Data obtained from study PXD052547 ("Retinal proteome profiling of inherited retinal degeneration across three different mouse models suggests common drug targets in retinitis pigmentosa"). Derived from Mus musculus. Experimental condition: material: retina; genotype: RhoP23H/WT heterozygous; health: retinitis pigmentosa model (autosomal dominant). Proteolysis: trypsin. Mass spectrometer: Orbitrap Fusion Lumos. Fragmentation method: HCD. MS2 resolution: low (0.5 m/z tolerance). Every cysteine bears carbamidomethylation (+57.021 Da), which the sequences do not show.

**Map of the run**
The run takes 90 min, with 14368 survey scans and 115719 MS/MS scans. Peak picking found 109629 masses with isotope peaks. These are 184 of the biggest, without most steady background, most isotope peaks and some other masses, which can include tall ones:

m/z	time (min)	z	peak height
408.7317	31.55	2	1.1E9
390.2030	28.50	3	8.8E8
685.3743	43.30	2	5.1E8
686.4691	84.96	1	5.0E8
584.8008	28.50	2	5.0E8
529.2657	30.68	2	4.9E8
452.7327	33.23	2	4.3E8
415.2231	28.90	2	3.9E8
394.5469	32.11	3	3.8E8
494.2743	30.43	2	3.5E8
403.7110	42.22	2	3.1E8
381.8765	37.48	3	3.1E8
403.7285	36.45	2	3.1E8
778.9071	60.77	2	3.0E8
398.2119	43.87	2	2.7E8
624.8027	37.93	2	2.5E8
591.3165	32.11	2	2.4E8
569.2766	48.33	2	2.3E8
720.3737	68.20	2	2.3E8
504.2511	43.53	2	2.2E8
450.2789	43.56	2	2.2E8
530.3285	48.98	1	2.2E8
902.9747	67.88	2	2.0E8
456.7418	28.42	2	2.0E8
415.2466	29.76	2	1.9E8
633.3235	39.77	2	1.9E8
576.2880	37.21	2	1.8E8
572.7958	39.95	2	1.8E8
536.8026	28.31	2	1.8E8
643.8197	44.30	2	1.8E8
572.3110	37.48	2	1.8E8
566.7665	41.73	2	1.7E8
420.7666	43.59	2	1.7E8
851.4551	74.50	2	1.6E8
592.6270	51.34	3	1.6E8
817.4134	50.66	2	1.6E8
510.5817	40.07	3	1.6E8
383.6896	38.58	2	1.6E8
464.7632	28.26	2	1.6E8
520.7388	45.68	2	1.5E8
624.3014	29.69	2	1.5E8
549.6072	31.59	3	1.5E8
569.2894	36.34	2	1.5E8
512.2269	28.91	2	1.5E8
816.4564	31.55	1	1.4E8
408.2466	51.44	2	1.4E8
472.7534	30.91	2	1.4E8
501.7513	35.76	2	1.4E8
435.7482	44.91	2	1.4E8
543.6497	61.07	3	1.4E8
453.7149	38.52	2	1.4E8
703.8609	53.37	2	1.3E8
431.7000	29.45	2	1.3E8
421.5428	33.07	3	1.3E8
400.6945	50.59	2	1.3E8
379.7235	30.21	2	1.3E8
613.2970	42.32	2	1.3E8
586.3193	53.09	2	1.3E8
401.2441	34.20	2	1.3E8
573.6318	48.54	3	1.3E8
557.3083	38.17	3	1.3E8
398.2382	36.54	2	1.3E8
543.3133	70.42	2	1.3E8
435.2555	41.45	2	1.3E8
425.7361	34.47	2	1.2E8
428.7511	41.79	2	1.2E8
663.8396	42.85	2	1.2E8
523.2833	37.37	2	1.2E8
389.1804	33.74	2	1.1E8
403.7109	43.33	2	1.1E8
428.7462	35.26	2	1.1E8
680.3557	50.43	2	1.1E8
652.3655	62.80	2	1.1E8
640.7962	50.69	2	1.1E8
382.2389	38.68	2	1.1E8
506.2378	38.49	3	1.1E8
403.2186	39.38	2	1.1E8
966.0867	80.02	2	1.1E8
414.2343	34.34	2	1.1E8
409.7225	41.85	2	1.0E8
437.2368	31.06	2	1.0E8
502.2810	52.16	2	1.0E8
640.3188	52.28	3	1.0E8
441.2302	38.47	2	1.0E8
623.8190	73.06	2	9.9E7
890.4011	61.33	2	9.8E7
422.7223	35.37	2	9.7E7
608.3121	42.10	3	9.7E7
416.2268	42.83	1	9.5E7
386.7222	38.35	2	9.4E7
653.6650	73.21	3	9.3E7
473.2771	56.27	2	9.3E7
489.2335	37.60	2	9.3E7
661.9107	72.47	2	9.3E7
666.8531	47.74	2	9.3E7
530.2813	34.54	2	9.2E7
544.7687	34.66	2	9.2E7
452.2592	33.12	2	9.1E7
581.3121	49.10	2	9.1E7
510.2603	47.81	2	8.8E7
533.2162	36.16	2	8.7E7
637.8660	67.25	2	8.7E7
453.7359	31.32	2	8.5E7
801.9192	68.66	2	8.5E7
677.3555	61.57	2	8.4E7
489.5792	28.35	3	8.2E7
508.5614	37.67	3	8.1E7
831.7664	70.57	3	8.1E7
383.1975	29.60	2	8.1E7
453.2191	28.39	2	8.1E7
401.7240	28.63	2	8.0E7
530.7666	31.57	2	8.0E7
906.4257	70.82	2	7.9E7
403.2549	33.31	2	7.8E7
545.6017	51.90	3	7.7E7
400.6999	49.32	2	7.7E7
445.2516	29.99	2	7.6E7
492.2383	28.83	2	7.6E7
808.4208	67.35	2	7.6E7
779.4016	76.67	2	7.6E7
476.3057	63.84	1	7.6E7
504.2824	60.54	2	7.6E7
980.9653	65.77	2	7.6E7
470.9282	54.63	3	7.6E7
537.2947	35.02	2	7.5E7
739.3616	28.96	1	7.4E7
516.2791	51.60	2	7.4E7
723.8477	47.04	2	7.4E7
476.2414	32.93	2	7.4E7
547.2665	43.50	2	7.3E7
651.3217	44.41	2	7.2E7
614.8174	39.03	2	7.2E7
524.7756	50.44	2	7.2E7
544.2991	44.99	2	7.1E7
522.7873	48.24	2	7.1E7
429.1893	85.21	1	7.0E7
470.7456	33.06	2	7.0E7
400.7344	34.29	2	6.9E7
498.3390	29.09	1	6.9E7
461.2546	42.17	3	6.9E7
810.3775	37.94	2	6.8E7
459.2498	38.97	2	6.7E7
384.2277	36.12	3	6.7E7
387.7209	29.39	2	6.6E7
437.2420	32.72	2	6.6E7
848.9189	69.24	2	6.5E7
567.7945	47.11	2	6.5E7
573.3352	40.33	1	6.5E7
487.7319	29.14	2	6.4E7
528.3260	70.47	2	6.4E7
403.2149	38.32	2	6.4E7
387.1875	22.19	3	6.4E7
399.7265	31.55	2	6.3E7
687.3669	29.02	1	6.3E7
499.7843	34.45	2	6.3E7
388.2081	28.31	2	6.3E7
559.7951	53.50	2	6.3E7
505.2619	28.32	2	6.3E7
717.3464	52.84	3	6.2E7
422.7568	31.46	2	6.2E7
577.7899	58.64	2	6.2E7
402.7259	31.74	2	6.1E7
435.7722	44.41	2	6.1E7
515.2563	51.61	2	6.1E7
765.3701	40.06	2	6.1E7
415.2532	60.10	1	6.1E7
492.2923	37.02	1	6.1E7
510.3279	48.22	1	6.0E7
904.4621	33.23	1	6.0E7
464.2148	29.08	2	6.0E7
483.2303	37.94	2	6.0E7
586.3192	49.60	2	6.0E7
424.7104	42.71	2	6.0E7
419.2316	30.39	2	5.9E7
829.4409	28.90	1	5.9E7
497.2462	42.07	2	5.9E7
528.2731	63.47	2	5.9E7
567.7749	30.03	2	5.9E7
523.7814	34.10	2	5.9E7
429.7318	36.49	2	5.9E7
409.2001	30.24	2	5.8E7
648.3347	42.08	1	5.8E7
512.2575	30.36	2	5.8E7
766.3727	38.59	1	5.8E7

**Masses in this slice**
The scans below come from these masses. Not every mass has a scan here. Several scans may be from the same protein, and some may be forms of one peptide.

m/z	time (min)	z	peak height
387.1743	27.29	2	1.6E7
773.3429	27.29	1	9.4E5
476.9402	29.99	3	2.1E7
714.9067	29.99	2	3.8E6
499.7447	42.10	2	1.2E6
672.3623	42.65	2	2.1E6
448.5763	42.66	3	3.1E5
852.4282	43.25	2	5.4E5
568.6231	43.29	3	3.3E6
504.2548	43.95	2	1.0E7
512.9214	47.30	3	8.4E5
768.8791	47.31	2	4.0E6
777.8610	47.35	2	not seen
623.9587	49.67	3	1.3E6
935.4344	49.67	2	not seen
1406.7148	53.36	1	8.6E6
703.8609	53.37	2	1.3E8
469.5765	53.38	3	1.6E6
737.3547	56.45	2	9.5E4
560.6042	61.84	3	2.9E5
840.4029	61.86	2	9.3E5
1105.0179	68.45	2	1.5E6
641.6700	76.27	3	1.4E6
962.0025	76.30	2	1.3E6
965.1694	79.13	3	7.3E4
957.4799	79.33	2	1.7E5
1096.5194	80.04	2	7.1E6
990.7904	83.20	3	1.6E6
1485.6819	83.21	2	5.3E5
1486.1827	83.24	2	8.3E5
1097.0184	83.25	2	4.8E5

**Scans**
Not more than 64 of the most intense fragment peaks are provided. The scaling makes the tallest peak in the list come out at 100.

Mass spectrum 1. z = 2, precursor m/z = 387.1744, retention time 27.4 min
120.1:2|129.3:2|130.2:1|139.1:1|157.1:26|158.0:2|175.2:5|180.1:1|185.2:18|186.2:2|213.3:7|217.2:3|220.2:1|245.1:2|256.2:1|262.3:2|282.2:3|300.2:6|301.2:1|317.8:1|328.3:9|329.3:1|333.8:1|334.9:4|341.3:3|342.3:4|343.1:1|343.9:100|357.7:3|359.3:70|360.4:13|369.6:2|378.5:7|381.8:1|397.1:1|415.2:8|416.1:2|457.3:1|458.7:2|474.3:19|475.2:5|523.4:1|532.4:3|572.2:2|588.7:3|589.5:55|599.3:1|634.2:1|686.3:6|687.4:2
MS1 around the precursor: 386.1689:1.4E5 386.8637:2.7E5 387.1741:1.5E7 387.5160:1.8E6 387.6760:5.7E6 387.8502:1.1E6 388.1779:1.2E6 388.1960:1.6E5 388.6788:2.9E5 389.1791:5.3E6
ID: SPDDPSR
P(correct): 99%
Ion assignments:
mz,ion
157.1,a2 or y1-H2O
175.2,y1
185.2,b2
282.2,b3-H2O
300.2,b3
341.3,y3-H2O
342.3,y3-NH3
343.9,y6++
359.3,y3
360.4,y3 13C
415.2,b4
416.1,b4 13C
474.3,y4
475.2,y4 13C
589.5,y5
686.3,y6
687.4,y6 13C

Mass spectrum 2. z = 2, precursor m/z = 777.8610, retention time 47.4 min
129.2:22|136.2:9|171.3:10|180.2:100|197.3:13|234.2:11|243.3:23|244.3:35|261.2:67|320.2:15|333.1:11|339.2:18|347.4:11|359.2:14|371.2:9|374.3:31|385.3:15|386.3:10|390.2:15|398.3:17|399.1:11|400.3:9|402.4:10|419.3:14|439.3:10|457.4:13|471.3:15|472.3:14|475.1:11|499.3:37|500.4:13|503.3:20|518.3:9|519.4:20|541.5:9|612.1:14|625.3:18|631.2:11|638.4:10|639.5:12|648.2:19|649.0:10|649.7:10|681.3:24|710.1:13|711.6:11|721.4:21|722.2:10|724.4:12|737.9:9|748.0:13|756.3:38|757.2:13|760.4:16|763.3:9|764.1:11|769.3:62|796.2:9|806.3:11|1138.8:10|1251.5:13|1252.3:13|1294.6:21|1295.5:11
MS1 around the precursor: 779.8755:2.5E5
ID: LM(ox)IEMDGTENK(carb)SK
P(correct): 85%
Other candidates: none of these, 15%
Ion assignments:
mz,ion
129.2,y1-H2O
234.2,y2
243.3,b2-H2O
261.2,b2
374.3,b3
503.3,b4
519.4,y4
648.2,y5 or y11++
721.4,y12++ or a6
769.3,precursor-H2O++
806.3,b7 or y7
1294.6,y11
1295.5,y11 13C

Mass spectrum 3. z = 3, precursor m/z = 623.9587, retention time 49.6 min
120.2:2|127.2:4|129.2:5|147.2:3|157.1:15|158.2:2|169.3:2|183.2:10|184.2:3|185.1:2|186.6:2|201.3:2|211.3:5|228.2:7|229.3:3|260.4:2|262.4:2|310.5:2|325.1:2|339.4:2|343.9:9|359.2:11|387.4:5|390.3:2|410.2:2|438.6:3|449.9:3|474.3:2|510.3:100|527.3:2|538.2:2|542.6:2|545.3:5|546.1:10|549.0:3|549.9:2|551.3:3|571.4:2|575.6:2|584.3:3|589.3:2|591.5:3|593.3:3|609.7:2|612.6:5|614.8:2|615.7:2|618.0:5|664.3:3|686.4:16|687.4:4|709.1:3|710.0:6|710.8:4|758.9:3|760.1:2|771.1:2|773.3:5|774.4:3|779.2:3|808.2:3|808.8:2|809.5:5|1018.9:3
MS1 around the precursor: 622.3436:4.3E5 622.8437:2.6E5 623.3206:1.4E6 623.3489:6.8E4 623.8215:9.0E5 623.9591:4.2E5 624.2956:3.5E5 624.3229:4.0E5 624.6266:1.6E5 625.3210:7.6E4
Compared with scan 1, this peptide measures about 1096.52 Da heavier. Recurring here: scan 1's y3, y6 and y6++.
ID: SGKYDLDFK(carb)SPDDPSR
P(correct): 90%
Ion assignments:
mz,ion
120.2,immonium F
127.2,b2-H2O
157.1,y1-H2O
343.9,y6++
359.2,y3
546.1,y9++
551.3,b5
664.3,b6
686.4,y6
687.4,y6 13C
773.3,y7
774.4,y7 13C

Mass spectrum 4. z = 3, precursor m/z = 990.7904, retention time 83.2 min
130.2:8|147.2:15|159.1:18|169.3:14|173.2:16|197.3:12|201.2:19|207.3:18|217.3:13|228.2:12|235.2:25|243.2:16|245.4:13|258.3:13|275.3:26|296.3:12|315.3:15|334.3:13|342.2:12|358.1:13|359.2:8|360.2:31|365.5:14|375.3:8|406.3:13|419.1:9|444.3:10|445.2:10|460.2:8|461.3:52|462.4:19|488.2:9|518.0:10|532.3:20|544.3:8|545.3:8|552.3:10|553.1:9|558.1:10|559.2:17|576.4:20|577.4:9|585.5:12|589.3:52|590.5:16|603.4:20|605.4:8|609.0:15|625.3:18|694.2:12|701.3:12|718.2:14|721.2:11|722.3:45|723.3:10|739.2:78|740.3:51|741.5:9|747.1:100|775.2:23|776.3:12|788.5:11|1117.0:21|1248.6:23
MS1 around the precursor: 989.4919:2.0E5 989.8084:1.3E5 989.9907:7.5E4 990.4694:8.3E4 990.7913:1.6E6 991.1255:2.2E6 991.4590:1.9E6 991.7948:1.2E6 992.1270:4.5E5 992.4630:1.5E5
ID: SFVQNYPVVSIEDPFDQDDWGAWQK
P(correct): 99%
Ion assignments:
mz,ion
130.2,y1-NH3
147.2,y1
159.1,immonium W
207.3,a2
235.2,b2
275.3,y2
334.3,b3
444.3,b4-H2O or y3-NH3
461.3,y3
532.3,y4
559.2,b5-NH3
576.4,b5
577.4,b5 13C
589.3,y5
590.5,y5 13C
722.3,b6-NH3
723.3,b6-NH3 13C
739.2,b6
747.1,y12++
775.2,y6
776.3,y6 13C
788.5,b14++
1117.0,y19++
1248.6,y10

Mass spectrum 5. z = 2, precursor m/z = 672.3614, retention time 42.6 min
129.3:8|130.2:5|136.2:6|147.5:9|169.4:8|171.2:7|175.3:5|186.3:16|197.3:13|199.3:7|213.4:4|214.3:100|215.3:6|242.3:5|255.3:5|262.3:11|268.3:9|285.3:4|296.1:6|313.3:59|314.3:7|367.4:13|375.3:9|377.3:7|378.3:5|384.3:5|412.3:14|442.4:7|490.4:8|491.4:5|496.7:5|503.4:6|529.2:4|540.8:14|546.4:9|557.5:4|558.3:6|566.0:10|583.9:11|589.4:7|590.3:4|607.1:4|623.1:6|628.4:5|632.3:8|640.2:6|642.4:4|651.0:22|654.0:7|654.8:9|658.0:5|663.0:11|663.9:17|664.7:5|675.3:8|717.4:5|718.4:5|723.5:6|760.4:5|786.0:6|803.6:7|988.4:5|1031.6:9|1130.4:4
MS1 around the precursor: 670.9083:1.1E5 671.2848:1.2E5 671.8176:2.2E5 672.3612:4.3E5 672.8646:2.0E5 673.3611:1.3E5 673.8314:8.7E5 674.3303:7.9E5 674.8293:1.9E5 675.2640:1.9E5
ID: VNVVEQEK(carb)IDK
P(correct): 90%
Ion assignments:
mz,ion
129.3,y1-H2O
147.5,y1
186.3,a2
197.3,b2-NH3
214.3,b2
262.3,y2
285.3,a3
313.3,b3
375.3,y3
384.3,a4
412.3,b4
546.4,y4
566.0,y9++
623.1,y10++
803.6,y6
1031.6,y8

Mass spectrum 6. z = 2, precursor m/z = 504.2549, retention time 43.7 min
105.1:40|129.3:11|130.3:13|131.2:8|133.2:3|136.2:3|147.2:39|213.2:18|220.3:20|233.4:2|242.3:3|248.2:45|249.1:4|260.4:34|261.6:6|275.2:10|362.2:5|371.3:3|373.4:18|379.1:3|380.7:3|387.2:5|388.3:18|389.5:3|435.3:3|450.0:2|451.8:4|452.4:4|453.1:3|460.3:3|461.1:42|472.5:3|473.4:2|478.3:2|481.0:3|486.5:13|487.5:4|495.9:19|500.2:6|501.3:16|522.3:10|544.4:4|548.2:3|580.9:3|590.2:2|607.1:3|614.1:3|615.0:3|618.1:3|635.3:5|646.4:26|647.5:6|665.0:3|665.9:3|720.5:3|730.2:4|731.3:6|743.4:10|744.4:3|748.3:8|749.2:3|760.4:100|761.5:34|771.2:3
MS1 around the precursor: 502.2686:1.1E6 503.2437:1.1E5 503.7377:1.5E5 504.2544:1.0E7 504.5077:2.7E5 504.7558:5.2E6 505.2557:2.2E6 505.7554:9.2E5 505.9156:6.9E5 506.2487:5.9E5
ID: SCNCLLLK
P(correct): 99%
Ion assignments:
mz,ion
129.3,y1-H2O
130.3,y1-NH3
147.2,y1
220.3,a2
242.3,y2-H2O
248.2,b2
260.4,y2
362.2,b3
373.4,y3
461.1,y7++
486.5,y4
487.5,y4 13C
522.3,b4
635.3,b5
646.4,y5
647.5,y5 13C
748.3,b6
749.2,b6 13C
760.4,y6
761.5,y6 13C

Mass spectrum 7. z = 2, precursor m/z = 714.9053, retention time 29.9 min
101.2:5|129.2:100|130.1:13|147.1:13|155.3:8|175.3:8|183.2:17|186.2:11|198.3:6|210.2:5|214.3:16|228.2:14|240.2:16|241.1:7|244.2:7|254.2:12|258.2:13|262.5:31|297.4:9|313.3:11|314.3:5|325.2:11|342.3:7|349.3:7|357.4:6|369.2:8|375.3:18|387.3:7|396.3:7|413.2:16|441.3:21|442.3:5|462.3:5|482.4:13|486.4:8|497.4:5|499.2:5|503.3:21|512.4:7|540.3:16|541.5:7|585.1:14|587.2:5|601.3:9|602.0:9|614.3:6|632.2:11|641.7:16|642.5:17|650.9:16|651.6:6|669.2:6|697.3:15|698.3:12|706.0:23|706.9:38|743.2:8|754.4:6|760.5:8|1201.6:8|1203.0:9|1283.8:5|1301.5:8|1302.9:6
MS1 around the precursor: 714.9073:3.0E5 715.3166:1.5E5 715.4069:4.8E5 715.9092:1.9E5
ID: KVNVVEQEKIDK
P(correct): 99%
Ion assignments:
mz,ion
101.2,a1
129.2,y1-H2O
147.1,y1
210.2,b2-H2O
228.2,b2
244.2,y2-H2O
325.2,b3-NH3
342.3,b3
357.4,y3-H2O
375.3,y3
413.2,a4
441.3,b4
442.3,b4 13C
503.3,y4
512.4,a5
540.3,b5
541.5,b5 13C
601.3,y10++
614.3,y5-H2O
650.9,y11++
706.0,precursor-H2O++
706.9,precursor-NH3++
760.5,y6
1201.6,y10
1283.8,y11-NH3

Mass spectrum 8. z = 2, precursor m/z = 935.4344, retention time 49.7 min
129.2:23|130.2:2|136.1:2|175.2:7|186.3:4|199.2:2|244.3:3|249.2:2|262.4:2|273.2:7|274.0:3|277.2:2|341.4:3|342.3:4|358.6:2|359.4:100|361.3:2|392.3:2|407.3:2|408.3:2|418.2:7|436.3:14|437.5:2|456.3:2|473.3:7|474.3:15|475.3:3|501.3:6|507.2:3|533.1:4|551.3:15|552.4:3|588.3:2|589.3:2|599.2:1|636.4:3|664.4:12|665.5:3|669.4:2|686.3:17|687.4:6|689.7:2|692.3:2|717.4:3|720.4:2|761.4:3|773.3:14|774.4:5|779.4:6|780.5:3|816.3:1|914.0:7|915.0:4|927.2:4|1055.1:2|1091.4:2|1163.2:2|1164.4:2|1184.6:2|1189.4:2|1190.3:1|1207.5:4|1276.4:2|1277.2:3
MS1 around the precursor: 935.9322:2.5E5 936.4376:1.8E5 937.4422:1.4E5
Same neutral mass as scan 3, at another charge and at about the same time. The peaks in common include scan 3's b5, b6, y3, y6 and y7.
ID: SGKYDLDFK(carb)SPDDPSR
P(correct): 90%
Ion assignments:
mz,ion
175.2,y1
244.3,y2-H2O
262.4,y2
273.2,b3
341.4,y3-H2O
342.3,y3-NH3
359.4,y3
408.3,a4
418.2,b4-H2O
436.3,b4
437.5,b4 13C
456.3,y4-H2O
474.3,y4
475.3,y4 13C
551.3,b5
552.4,b5 13C
636.4,a6
664.4,b6
665.5,b6 13C
686.3,y6
687.4,y6 13C
761.4,b7-H2O
773.3,y7
774.4,y7 13C
779.4,b7
780.5,b7 13C
1184.6,b10

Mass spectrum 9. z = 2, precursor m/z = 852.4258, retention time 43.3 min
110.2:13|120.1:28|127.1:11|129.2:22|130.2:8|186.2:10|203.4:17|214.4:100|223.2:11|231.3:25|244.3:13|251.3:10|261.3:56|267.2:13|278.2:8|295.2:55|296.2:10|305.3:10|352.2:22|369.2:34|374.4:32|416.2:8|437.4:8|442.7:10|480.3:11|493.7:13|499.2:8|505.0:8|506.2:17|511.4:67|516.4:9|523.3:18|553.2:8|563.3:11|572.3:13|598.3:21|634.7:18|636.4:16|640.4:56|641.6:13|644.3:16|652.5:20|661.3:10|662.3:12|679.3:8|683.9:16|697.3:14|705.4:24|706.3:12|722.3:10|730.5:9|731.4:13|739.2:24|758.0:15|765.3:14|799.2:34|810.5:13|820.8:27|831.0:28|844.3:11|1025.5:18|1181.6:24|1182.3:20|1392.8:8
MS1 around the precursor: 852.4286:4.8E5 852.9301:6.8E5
ID: FM(ox)GK(carb)GVSQAVEHINK
P(correct): 90%
Ion assignments:
mz,ion
110.2,immonium H
129.2,y1-H2O
244.3,y2-NH3
261.3,y2
267.2,a2
295.2,b2
352.2,b3
374.4,y3
506.2,b4-NH3
511.4,y4
523.3,b4
563.3,b5-NH3
640.4,y5
661.3,b6-H2O
662.3,b6-NH3
679.3,b6
705.4,y13++
722.3,y6-NH3 or b13++
739.2,y6
810.5,y7
1025.5,y9
1181.6,y11
1392.8,y13-NH3

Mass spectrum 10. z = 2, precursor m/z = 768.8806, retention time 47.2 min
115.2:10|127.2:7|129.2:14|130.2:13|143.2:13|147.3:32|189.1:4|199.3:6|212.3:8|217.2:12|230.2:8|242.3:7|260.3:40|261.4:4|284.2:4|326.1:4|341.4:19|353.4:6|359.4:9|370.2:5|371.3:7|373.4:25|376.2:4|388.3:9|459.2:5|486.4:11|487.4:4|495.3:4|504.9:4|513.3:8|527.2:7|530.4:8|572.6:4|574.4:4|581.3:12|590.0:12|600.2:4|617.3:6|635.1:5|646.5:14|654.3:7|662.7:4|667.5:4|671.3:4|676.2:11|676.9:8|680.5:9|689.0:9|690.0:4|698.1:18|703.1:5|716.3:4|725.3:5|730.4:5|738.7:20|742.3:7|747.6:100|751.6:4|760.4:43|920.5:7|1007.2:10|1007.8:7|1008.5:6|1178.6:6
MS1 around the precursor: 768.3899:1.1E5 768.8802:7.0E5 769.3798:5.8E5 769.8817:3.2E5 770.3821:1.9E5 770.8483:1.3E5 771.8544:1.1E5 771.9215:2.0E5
Relative to scan 6, the neutral mass is about 529.25 Da heavier. Shared peaks include scan 6's y1, y2, y3, y4 and y5.
ID: AASEK(carb)SCNCLLLK
P(correct): 90%
Ion assignments:
mz,ion
115.2,a2
129.2,y1-H2O
143.2,b2
147.3,y1
212.3,b3-H2O
230.2,b3
242.3,y2-H2O
260.3,y2
341.4,b4-H2O
359.4,b4
373.4,y3
486.4,y4
487.4,y4 13C
513.3,b5-NH3
530.4,b5
590.0,y9++
617.3,b6
646.5,y5
689.0,y11-H2O++
698.1,y11++
920.5,y7

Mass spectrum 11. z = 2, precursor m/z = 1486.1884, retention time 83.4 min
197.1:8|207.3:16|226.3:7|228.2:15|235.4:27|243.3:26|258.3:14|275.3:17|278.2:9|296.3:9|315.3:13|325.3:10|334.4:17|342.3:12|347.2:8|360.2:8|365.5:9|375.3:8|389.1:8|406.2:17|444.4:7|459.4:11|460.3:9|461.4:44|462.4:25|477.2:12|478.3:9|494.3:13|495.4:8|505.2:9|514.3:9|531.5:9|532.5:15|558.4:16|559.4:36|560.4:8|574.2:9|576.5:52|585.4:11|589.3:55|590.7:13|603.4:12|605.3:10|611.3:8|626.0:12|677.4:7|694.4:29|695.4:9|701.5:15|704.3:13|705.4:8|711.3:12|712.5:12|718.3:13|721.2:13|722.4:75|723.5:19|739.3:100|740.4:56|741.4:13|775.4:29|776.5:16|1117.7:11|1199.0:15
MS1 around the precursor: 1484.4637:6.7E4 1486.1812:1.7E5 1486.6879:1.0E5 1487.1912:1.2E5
ID: SFVQNYPVVSIEDPFDQDDWGAWQK at M+1
P(correct): 85%
Other candidates: none of these, 15%
Ion assignments:
mz,ion
207.3,a2
235.4,b2
258.3,y2-NH3
275.3,y2
334.4,b3
461.4,y3
532.5,y4
558.4,b5-H2O
559.4,b5-NH3
560.4,b5-NH3 13C
576.5,b5
589.3,y5
711.3,a6
722.4,b6-NH3
723.5,b6-NH3 13C
739.3,b6
740.4,b6 13C
775.4,y6
776.5,y6 13C

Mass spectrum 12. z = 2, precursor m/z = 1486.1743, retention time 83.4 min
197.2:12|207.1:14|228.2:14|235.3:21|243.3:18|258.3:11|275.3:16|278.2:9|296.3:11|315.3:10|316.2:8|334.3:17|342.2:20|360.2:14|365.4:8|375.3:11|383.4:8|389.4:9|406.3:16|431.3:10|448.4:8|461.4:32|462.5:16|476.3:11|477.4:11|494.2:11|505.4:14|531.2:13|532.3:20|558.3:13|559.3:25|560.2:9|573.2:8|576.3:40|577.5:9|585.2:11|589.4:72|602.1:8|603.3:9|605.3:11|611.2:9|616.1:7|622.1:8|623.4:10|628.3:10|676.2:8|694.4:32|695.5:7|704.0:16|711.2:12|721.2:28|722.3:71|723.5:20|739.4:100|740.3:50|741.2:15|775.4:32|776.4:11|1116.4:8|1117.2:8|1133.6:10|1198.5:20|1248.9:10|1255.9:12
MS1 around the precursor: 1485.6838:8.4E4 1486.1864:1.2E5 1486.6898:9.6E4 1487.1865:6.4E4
ID: SFVQNYPVVSIEDPFDQDDWGAWQK at M+1
P(correct): 20%
Other candidates: SFVQNYPVVSIEDPFDQ(deam)DDWGAWQK, 5%; SFVQN(deam)YPVVSIEDPFDQDDWGAWQK, 5%; none of these, 70%
Ion assignments, taking the likeliest candidate:
mz,ion
207.1,a2
235.3,b2
258.3,y2-NH3
275.3,y2
334.3,b3
461.4,y3
532.3,y4
558.3,b5-H2O
559.3,b5-NH3
560.2,b5-NH3 13C
576.3,b5
589.4,y5
722.3,b6-NH3
723.5,b6-NH3 13C
739.4,b6
740.3,b6 13C
775.4,y6
776.4,y6 13C
1133.6,y9
1198.5,y20++
1248.9,y10

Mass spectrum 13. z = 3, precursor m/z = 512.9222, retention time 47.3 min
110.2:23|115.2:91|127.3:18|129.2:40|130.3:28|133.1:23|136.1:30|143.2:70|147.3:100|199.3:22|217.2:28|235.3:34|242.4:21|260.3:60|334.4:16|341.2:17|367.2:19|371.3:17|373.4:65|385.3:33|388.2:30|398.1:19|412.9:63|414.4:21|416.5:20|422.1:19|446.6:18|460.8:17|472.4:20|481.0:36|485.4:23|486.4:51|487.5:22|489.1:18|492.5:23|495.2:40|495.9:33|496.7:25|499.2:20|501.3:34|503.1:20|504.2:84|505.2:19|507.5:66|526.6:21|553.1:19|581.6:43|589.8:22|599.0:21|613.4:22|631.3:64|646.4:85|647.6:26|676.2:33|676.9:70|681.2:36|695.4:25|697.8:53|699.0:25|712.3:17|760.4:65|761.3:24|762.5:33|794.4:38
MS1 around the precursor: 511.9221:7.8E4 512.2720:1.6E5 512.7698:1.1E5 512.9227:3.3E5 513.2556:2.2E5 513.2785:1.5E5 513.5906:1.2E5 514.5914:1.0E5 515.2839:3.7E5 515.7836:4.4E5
Same neutral mass as scan 10, in a different charge state and at about the same time. Shared peaks include that scan's b2, y1, y2, y3, y4, y5, y9++ and y11++.
ID: AASEK(carb)SCNCLLLK
P(correct): 90%
Ion assignments:
mz,ion
115.2,a2
129.2,y1-H2O
143.2,b2
147.3,y1
260.3,y2
373.4,y3
446.6,b8++
460.8,y7++
486.4,y4
487.5,y4 13C
504.2,y8++
526.6,b9++
589.8,y9++
646.4,y5
697.8,y11++
760.4,y6
761.3,y6 13C

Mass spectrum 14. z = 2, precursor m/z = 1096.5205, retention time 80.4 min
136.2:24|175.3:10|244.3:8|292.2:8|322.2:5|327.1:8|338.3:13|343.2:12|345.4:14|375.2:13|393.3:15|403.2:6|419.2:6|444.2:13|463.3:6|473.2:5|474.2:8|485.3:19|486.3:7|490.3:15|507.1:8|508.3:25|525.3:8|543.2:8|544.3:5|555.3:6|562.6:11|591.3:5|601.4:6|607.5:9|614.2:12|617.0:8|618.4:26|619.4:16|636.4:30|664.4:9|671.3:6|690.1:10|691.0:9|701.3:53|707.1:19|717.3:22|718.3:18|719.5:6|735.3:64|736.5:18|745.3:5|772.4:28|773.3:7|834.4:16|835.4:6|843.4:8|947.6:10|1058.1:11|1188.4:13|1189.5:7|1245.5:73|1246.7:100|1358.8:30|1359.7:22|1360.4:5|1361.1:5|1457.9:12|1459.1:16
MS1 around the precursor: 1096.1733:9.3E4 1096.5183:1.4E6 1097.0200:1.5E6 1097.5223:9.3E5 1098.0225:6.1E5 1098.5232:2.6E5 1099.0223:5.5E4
ID: AGYTDQVVIGMDVAASEFYR
P(correct): 99%
Ion assignments:
mz,ion
136.2,immonium Y
175.3,y1
292.2,b3
338.3,y2
375.2,b4-H2O
393.3,b4
485.3,y3
486.3,y3 13C
490.3,b5-H2O
508.3,b5
614.2,y4
618.4,b6-H2O
636.4,b6
701.3,y5
717.3,b7-H2O
735.3,b7
736.5,b7 13C
772.4,y6
773.3,y6 13C
834.4,b8
835.4,b8 13C
843.4,y7
947.6,b9
1188.4,y10
1189.5,y10 13C
1245.5,y11
1358.8,y12
1359.7,y12 13C
1457.9,y13

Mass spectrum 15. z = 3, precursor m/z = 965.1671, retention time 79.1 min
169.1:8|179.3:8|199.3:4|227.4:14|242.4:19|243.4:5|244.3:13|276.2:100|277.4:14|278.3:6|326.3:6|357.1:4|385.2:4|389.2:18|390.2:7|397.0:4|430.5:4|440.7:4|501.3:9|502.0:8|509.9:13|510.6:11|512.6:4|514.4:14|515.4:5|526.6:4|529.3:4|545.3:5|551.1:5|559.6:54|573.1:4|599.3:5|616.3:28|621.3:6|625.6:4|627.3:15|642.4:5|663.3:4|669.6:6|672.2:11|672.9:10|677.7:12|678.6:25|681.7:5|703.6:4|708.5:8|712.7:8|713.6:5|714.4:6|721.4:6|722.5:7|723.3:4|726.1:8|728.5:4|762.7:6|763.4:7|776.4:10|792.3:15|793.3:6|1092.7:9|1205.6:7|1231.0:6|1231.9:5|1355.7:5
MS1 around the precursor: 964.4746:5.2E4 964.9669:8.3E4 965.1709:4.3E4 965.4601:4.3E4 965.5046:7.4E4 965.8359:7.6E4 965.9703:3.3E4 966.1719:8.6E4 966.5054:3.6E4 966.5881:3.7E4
ID: unidentified

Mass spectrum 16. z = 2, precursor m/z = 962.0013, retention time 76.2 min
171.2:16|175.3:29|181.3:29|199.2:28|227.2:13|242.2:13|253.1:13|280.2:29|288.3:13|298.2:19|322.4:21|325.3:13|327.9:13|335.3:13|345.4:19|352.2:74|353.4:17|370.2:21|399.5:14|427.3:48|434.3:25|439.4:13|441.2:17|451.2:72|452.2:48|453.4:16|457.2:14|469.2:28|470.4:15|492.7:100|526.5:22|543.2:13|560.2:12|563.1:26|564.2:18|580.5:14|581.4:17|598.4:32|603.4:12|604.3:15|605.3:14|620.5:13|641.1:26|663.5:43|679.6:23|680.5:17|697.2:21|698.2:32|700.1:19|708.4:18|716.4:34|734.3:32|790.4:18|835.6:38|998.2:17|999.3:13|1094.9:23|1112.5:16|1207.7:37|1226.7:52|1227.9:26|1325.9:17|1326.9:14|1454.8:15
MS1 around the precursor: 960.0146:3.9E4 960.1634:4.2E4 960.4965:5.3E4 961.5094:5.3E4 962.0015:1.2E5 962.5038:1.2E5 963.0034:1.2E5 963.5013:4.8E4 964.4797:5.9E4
ID: GNPTVEVDLYTAK(carb)GLFR
P(correct): 90%
Ion assignments:
mz,ion
175.3,y1
322.4,y2
352.2,b4-H2O
370.2,b4
441.2,a5
451.2,b5-H2O
469.2,b5
492.7,y4
580.5,b6-H2O
581.4,b6-NH3
598.4,b6
663.5,y5
679.6,b7-H2O
716.4,b13++ or y6-H2O
734.3,y6
835.6,y7
1226.7,y10
1325.9,y11
1326.9,y11 13C
1454.8,y12

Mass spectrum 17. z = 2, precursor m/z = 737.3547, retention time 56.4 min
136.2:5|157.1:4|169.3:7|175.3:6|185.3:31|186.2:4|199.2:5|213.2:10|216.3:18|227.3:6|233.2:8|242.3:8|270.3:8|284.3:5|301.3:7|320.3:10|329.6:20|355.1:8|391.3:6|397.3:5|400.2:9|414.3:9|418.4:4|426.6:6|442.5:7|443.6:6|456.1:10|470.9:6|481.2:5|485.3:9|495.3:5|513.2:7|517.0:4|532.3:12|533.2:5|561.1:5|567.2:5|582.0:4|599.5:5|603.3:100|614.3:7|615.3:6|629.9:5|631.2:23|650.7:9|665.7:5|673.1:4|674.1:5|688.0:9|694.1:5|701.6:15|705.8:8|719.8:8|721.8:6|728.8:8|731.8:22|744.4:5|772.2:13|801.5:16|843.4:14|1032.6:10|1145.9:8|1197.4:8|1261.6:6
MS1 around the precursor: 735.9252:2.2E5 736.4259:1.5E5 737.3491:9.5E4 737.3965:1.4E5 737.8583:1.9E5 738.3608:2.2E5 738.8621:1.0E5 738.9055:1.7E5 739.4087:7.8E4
Relative to scan 14, the neutral mass is about 718.33 Da lighter. The peaks in common include that scan's y3, y4 and y7.
ID: VIGM(ox)DVAASEFYR
P(correct): 99%
Ion assignments:
mz,ion
136.2,immonium Y
157.1,y1-H2O
185.3,a2
213.2,b2
242.3,a3
270.3,b3
485.3,y3
532.3,b5
533.2,b5 13C
614.3,y4
631.2,b6 or y11++
688.0,y12++
843.4,y7
1261.6,y11

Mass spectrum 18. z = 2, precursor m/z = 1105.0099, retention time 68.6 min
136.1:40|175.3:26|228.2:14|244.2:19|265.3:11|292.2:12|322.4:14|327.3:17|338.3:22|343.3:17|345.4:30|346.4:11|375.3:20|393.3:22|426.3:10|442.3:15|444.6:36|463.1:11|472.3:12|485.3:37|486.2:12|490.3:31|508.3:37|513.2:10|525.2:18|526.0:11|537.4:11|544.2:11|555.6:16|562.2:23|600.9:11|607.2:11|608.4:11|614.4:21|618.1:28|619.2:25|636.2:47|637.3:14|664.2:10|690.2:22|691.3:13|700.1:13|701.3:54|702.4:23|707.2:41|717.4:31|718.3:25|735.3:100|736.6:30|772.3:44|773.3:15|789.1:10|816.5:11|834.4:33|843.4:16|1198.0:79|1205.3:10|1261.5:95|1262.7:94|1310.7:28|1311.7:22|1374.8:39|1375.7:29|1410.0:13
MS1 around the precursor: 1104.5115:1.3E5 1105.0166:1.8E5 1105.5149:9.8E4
ID: AGYTDQVVIGM(ox)DVAASEFYR at M+1
P(correct): 85%
Other candidates: none of these, 15%
Ion assignments:
mz,ion
136.1,immonium Y
175.3,y1
292.2,b3
338.3,y2
375.3,b4-H2O
393.3,b4
485.3,y3
486.2,y3 13C
490.3,b5-H2O
508.3,b5
608.4,a6
614.4,y4
618.1,b6-H2O
636.2,b6
637.3,b6 13C
701.3,y5
702.4,y5 13C
717.4,b7-H2O
735.3,b7
772.3,y6
773.3,y6 13C
816.5,b8-H2O
834.4,b8
843.4,y7
1261.5,y11
1262.7,y11 13C
1374.8,y12
1375.7,y12 13C

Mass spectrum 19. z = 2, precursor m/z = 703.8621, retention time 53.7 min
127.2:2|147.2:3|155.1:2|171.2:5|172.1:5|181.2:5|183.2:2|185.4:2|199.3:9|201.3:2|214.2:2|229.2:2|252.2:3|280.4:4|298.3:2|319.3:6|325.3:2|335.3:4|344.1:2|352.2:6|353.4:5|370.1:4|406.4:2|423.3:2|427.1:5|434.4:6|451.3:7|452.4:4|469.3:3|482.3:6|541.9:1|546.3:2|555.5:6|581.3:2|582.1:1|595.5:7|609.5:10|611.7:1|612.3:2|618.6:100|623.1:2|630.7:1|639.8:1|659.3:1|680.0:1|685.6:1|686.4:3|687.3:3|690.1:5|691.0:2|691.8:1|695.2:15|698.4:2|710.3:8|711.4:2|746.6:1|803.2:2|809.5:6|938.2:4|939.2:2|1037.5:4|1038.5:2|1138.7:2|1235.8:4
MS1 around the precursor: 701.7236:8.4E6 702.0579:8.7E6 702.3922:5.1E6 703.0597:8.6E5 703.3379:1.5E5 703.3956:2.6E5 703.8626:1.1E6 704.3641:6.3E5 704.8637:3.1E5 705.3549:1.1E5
Compared with scan 16, the neutral mass is about 516.28 Da lighter. Recurring here: that scan's b4 and b5. Shifted by that mass: scan 16's y5 to 147.2 (y1 here), y7 to 319.3 (y3 here), y10 to 710.3 (y6 here), y11 to 809.5 (y7 here).
ID: GNPTVEVDLYTAK
P(correct): 99%
Ion assignments:
mz,ion
147.2,y1
155.1,b2-NH3
172.1,b2
252.2,b3-NH3
319.3,y3
352.2,b4-H2O
370.1,b4
451.3,b5-H2O
469.3,b5
482.3,y4
581.3,b6-NH3
595.5,y5
609.5,y11-H2O++
618.6,y11++
695.2,precursor-H2O++
710.3,y6
711.4,y6 13C
809.5,y7
1037.5,y9
1038.5,y9 13C
1235.8,y11

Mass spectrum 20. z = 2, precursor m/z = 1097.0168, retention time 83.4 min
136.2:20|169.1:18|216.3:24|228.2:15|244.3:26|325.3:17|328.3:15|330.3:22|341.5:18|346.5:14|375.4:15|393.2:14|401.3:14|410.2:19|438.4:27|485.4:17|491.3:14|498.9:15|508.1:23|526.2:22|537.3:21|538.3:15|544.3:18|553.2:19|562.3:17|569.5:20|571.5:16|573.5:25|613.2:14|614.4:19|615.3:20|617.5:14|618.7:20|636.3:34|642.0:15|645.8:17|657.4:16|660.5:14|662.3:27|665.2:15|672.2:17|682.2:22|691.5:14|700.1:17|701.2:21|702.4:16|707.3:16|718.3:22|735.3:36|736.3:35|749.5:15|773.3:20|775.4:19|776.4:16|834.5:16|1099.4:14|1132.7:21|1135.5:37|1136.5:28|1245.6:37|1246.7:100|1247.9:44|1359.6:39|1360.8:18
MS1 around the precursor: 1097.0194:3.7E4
ID: AGYTDQVVIGMDVAASEFYR(cit)
P(correct): 25%
Other candidates: AGYTDQVVIGMDVAASEFYR at M+1, 15%; none of these, 60%
The extra dalton could be deamidation or an isotope peak.
Ion assignments, taking the likeliest candidate:
mz,ion
393.2,b4
508.1,b5
615.3,y4
636.3,b6
707.3,a7
718.3,b7-NH3
735.3,b7
773.3,y6
834.5,b8
1135.5,b11
1136.5,b11 13C
1246.7,y11
1359.6,y12
1360.8,y12 13C

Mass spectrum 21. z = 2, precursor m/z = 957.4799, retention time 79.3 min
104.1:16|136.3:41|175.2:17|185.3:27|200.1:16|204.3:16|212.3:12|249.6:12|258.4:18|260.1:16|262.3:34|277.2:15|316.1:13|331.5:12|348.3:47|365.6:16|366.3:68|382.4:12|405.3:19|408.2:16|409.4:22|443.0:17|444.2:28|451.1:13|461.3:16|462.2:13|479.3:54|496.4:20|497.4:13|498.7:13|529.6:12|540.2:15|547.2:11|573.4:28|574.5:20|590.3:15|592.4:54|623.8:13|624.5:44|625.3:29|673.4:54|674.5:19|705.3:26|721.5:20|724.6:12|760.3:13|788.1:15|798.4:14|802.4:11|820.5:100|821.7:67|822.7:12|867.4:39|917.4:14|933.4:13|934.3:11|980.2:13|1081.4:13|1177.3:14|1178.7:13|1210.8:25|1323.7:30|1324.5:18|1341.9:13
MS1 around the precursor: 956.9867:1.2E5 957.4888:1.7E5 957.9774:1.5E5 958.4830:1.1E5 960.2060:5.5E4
ID: LAMQEFM(ox)ILPVGASSFR at M+1
P(correct): 55%
Other candidates: LAM(ox)Q(deam)EFMILPVGASSFR, 5%; none of these, 40%
Ion assignments, taking the likeliest candidate:
mz,ion
104.1,immonium M
175.2,y1
185.3,b2
409.4,y3
444.2,b4
496.4,y4
573.4,b5
624.5,y6
820.5,y8
821.7,y8 13C
867.4,b7

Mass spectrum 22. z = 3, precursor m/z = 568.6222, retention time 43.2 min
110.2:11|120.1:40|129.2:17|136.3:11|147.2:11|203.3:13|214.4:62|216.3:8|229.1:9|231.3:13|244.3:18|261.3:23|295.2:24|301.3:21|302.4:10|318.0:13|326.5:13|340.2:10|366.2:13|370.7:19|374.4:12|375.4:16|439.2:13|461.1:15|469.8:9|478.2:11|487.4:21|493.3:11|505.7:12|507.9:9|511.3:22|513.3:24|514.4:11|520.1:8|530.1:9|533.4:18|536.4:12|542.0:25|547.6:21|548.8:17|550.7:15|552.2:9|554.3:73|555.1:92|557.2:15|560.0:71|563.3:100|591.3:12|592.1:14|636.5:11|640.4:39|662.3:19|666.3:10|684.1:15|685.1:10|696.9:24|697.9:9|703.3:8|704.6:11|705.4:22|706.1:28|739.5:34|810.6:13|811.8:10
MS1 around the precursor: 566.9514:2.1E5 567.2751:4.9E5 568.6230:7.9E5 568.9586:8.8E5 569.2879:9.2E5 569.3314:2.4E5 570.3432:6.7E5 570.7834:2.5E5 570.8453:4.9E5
The same neutral mass as scan 9, at another charge and at about the same time. Shared peaks include that scan's b2, y2, y3, y4, y5, y6, y7 and y13++.
ID: FM(ox)GK(carb)GVSQAVEHINK
P(correct): 90%
Ion assignments:
mz,ion
110.2,immonium H
120.1,immonium F
147.2,y1
261.3,y2
295.2,b2
340.2,b6++
374.4,y3
469.8,y8++
493.3,y4-H2O
511.3,y4
513.3,y9++
640.4,y5
705.4,y13++
739.5,y6
810.6,y7

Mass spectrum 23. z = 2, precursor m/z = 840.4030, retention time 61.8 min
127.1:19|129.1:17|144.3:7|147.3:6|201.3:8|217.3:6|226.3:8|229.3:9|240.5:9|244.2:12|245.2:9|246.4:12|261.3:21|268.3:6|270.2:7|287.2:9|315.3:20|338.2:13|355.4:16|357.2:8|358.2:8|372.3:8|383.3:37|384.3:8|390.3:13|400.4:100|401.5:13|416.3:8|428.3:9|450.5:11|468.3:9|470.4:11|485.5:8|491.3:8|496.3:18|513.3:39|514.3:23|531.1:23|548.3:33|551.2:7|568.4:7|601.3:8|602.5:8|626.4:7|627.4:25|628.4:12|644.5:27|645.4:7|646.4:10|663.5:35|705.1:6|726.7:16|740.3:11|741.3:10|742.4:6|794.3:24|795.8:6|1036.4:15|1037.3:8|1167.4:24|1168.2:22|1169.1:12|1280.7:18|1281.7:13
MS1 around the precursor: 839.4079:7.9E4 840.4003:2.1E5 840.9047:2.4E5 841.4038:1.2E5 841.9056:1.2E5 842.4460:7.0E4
ID: IDK(carb)LMIEMDGTENK
P(correct): 90%
Ion assignments:
mz,ion
129.1,y1-H2O
147.3,y1
201.3,a2
229.3,b2
244.2,y2-NH3
261.3,y2
372.3,a3 or y3-H2O
383.3,b3-NH3
384.3,b3-NH3 13C
390.3,y3
400.4,b3
401.5,b3 13C
485.5,a4
491.3,y4
496.3,b4-NH3
513.3,b4
548.3,y5
626.4,b5-H2O
627.4,b5-NH3
628.4,b5-NH3 13C
644.5,b5
663.5,y6
726.7,y12++
740.3,b6-NH3
794.3,y7
1036.4,y9
1037.3,y9 13C
1167.4,y10
1280.7,y11
1281.7,y11 13C

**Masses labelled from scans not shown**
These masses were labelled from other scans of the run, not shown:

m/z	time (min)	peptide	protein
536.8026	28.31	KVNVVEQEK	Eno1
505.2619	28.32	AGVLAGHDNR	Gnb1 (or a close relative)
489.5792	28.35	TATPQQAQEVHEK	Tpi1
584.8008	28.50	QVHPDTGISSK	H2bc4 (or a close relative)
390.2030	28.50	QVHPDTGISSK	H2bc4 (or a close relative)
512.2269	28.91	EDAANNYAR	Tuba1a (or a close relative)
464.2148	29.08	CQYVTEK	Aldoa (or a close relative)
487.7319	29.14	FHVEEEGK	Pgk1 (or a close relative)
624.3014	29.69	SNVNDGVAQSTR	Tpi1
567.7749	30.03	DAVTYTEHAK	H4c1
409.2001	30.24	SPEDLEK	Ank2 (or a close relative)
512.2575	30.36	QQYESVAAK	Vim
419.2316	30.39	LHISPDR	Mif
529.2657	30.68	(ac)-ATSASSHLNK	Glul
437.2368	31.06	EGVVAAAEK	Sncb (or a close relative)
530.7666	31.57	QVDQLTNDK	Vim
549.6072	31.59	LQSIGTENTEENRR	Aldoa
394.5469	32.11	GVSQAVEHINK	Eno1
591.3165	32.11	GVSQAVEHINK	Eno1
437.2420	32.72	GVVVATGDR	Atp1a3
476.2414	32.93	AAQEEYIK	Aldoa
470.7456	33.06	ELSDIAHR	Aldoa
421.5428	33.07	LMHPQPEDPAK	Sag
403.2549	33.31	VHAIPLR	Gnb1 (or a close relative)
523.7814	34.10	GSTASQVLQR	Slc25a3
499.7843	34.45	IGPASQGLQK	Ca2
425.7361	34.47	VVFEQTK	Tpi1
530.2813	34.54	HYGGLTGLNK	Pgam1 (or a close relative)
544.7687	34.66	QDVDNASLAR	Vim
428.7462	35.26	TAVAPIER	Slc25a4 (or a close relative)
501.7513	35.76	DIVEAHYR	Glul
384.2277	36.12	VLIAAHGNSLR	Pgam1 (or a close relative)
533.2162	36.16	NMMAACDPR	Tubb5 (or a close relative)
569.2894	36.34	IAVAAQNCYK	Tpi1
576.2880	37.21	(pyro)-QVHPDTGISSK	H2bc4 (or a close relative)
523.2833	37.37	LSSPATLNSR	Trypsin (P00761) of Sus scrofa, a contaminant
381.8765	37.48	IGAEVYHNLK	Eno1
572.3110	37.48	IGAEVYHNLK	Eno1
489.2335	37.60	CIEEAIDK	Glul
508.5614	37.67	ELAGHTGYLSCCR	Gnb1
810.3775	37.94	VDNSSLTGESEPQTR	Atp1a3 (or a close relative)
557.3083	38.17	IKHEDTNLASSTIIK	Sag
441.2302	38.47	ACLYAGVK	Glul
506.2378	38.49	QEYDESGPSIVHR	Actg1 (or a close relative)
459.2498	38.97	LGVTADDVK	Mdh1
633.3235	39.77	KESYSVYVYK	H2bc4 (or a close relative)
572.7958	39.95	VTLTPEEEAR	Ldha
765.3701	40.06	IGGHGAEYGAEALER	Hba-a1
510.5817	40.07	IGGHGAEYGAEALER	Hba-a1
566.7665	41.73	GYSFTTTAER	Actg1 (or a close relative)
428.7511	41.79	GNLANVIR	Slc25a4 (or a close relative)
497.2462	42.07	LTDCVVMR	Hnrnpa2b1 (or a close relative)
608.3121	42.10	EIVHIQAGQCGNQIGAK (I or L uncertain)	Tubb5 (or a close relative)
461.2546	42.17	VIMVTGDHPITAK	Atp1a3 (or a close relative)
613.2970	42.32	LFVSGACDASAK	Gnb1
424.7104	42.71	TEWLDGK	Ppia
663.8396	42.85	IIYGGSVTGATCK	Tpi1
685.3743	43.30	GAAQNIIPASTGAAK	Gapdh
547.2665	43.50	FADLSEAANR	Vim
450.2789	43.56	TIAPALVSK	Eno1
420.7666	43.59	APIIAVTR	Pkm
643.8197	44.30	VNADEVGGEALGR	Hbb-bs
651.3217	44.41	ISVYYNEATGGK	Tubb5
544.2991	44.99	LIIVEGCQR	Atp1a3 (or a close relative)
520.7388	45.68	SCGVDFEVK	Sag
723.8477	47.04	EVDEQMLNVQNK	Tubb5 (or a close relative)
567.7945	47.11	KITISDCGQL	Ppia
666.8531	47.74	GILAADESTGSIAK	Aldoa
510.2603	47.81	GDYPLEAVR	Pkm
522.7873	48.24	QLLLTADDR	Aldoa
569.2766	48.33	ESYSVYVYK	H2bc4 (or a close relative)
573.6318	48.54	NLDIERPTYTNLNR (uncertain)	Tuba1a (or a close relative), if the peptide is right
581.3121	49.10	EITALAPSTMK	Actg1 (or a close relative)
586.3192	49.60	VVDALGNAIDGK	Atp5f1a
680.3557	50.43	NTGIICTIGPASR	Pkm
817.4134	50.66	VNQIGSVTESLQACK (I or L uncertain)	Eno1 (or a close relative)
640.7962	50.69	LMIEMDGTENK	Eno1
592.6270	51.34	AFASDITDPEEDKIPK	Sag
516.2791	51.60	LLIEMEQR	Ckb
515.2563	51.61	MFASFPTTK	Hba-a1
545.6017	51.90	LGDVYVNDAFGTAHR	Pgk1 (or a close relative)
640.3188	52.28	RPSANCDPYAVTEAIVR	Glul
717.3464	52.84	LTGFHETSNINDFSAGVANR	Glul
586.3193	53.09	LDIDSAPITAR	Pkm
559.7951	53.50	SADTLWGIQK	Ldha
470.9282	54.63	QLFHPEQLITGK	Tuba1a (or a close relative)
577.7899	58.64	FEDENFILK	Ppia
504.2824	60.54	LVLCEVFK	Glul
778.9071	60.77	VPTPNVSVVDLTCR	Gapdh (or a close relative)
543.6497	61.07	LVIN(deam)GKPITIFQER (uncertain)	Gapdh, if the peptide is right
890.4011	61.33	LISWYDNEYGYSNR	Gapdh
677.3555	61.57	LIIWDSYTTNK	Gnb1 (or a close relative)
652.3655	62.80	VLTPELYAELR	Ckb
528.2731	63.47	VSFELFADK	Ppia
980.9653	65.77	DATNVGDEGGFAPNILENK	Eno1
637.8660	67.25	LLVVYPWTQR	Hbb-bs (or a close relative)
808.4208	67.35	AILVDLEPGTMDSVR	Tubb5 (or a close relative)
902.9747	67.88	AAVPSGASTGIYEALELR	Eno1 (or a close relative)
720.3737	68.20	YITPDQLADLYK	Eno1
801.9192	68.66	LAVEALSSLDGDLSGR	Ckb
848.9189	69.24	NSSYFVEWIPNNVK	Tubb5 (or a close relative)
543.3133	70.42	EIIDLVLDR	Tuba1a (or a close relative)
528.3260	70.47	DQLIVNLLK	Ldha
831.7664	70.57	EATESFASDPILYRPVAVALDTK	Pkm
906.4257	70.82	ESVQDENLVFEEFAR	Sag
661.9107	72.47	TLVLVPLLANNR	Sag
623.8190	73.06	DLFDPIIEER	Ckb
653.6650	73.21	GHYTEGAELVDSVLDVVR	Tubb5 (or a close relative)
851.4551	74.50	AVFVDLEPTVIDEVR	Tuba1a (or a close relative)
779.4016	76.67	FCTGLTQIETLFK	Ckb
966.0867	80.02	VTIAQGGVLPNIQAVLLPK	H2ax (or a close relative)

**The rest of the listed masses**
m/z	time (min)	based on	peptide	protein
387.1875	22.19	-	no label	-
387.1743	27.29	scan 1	SPDDPSR	Eno1
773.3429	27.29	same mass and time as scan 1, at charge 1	SPDDPSR	Eno1
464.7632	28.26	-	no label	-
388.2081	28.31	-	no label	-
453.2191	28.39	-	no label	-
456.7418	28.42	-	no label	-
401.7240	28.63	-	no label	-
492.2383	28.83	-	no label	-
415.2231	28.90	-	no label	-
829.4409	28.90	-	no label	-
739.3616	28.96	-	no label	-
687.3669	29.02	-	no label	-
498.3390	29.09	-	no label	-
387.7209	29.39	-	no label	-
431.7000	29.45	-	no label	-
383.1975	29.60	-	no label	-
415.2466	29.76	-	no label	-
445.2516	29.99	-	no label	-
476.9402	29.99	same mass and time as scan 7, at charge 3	KVNVVEQEKIDK	Eno1
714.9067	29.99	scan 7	KVNVVEQEKIDK	Eno1
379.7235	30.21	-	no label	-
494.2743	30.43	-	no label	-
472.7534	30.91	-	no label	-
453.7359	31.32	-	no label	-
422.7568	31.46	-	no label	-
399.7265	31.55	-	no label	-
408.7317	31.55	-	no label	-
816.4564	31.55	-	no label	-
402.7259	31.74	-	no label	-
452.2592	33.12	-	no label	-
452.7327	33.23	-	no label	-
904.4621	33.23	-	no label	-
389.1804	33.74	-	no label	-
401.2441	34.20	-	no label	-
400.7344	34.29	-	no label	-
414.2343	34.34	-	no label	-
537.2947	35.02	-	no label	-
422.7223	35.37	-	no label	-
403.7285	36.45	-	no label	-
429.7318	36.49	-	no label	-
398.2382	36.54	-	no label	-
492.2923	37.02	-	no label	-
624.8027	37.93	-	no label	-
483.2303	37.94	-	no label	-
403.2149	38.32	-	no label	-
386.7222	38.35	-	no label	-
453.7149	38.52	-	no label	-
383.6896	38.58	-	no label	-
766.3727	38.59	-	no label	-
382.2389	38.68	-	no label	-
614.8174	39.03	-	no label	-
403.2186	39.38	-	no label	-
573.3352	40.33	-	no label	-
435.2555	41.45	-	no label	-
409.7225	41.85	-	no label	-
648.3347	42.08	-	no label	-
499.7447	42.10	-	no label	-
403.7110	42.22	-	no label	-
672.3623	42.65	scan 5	VNVVEQEK(carb)IDK	Eno1
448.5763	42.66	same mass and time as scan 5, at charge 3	VNVVEQEK(carb)IDK	Eno1
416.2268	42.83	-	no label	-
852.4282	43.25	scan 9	FM(ox)GK(carb)GVSQAVEHINK	Eno1
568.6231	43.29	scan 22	FM(ox)GK(carb)GVSQAVEHINK	Eno1
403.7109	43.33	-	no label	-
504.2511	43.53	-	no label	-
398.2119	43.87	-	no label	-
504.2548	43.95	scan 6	SCNCLLLK	Eno1
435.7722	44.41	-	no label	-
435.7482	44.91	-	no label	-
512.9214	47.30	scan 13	AASEK(carb)SCNCLLLK	Eno1
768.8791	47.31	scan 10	AASEK(carb)SCNCLLLK	Eno1
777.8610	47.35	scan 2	LM(ox)IEMDGTENK(carb)SK	Eno1
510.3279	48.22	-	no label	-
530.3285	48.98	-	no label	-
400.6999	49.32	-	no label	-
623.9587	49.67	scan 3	SGKYDLDFK(carb)SPDDPSR	Eno1
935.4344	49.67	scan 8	SGKYDLDFK(carb)SPDDPSR	Eno1
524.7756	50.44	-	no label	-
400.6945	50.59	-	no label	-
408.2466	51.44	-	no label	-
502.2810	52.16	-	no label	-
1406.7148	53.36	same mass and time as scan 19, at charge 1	GNPTVEVDLYTAK	Eno1 (or a close relative)
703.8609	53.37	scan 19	GNPTVEVDLYTAK	Eno1 (or a close relative)
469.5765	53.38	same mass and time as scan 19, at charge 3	GNPTVEVDLYTAK	Eno1 (or a close relative)
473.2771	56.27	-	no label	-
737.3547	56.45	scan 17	VIGM(ox)DVAASEFYR	Eno1 (or a close relative)
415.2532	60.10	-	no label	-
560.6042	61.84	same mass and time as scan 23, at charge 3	IDK(carb)LMIEMDGTENK	Eno1
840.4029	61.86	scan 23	IDK(carb)LMIEMDGTENK	Eno1
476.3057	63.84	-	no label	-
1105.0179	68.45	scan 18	AGYTDQVVIGM(ox)DVAASEFYR at M+1	Eno1
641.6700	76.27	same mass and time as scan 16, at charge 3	GNPTVEVDLYTAK(carb)GLFR	Eno1 (or a close relative)
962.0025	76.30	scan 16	GNPTVEVDLYTAK(carb)GLFR	Eno1 (or a close relative)
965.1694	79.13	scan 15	no label	-
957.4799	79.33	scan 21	LAMQEFM(ox)ILPVGASSFR at M+1 (uncertain)	Eno1, if the peptide is right
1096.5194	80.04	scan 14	AGYTDQVVIGMDVAASEFYR	Eno1
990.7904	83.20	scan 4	SFVQNYPVVSIEDPFDQDDWGAWQK	Eno1
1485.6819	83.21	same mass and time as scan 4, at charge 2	SFVQNYPVVSIEDPFDQDDWGAWQK	Eno1
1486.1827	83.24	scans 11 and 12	SFVQNYPVVSIEDPFDQDDWGAWQK at M+1	Eno1
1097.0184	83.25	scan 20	AGYTDQVVIGMDVAASEFYR(cit) (only a guess)	Eno1, if the peptide is right
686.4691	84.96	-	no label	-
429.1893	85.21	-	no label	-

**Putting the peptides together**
- Scans 1, 2, 3, 4, 5, 6, 7, 8, 9, 10, 11, 13, 14, 16, 17, 18, 19, 22 and 23: 14 peptides of Alpha-enolase (Eno1, P17182). These scans cover residues 16-32, 57-71, 81-105, 234-269, 282-306 and 331-343 of its 434 residues. 3 of the peptides could also come from a close relative. Scans 12, 20 and 21 may belong here too.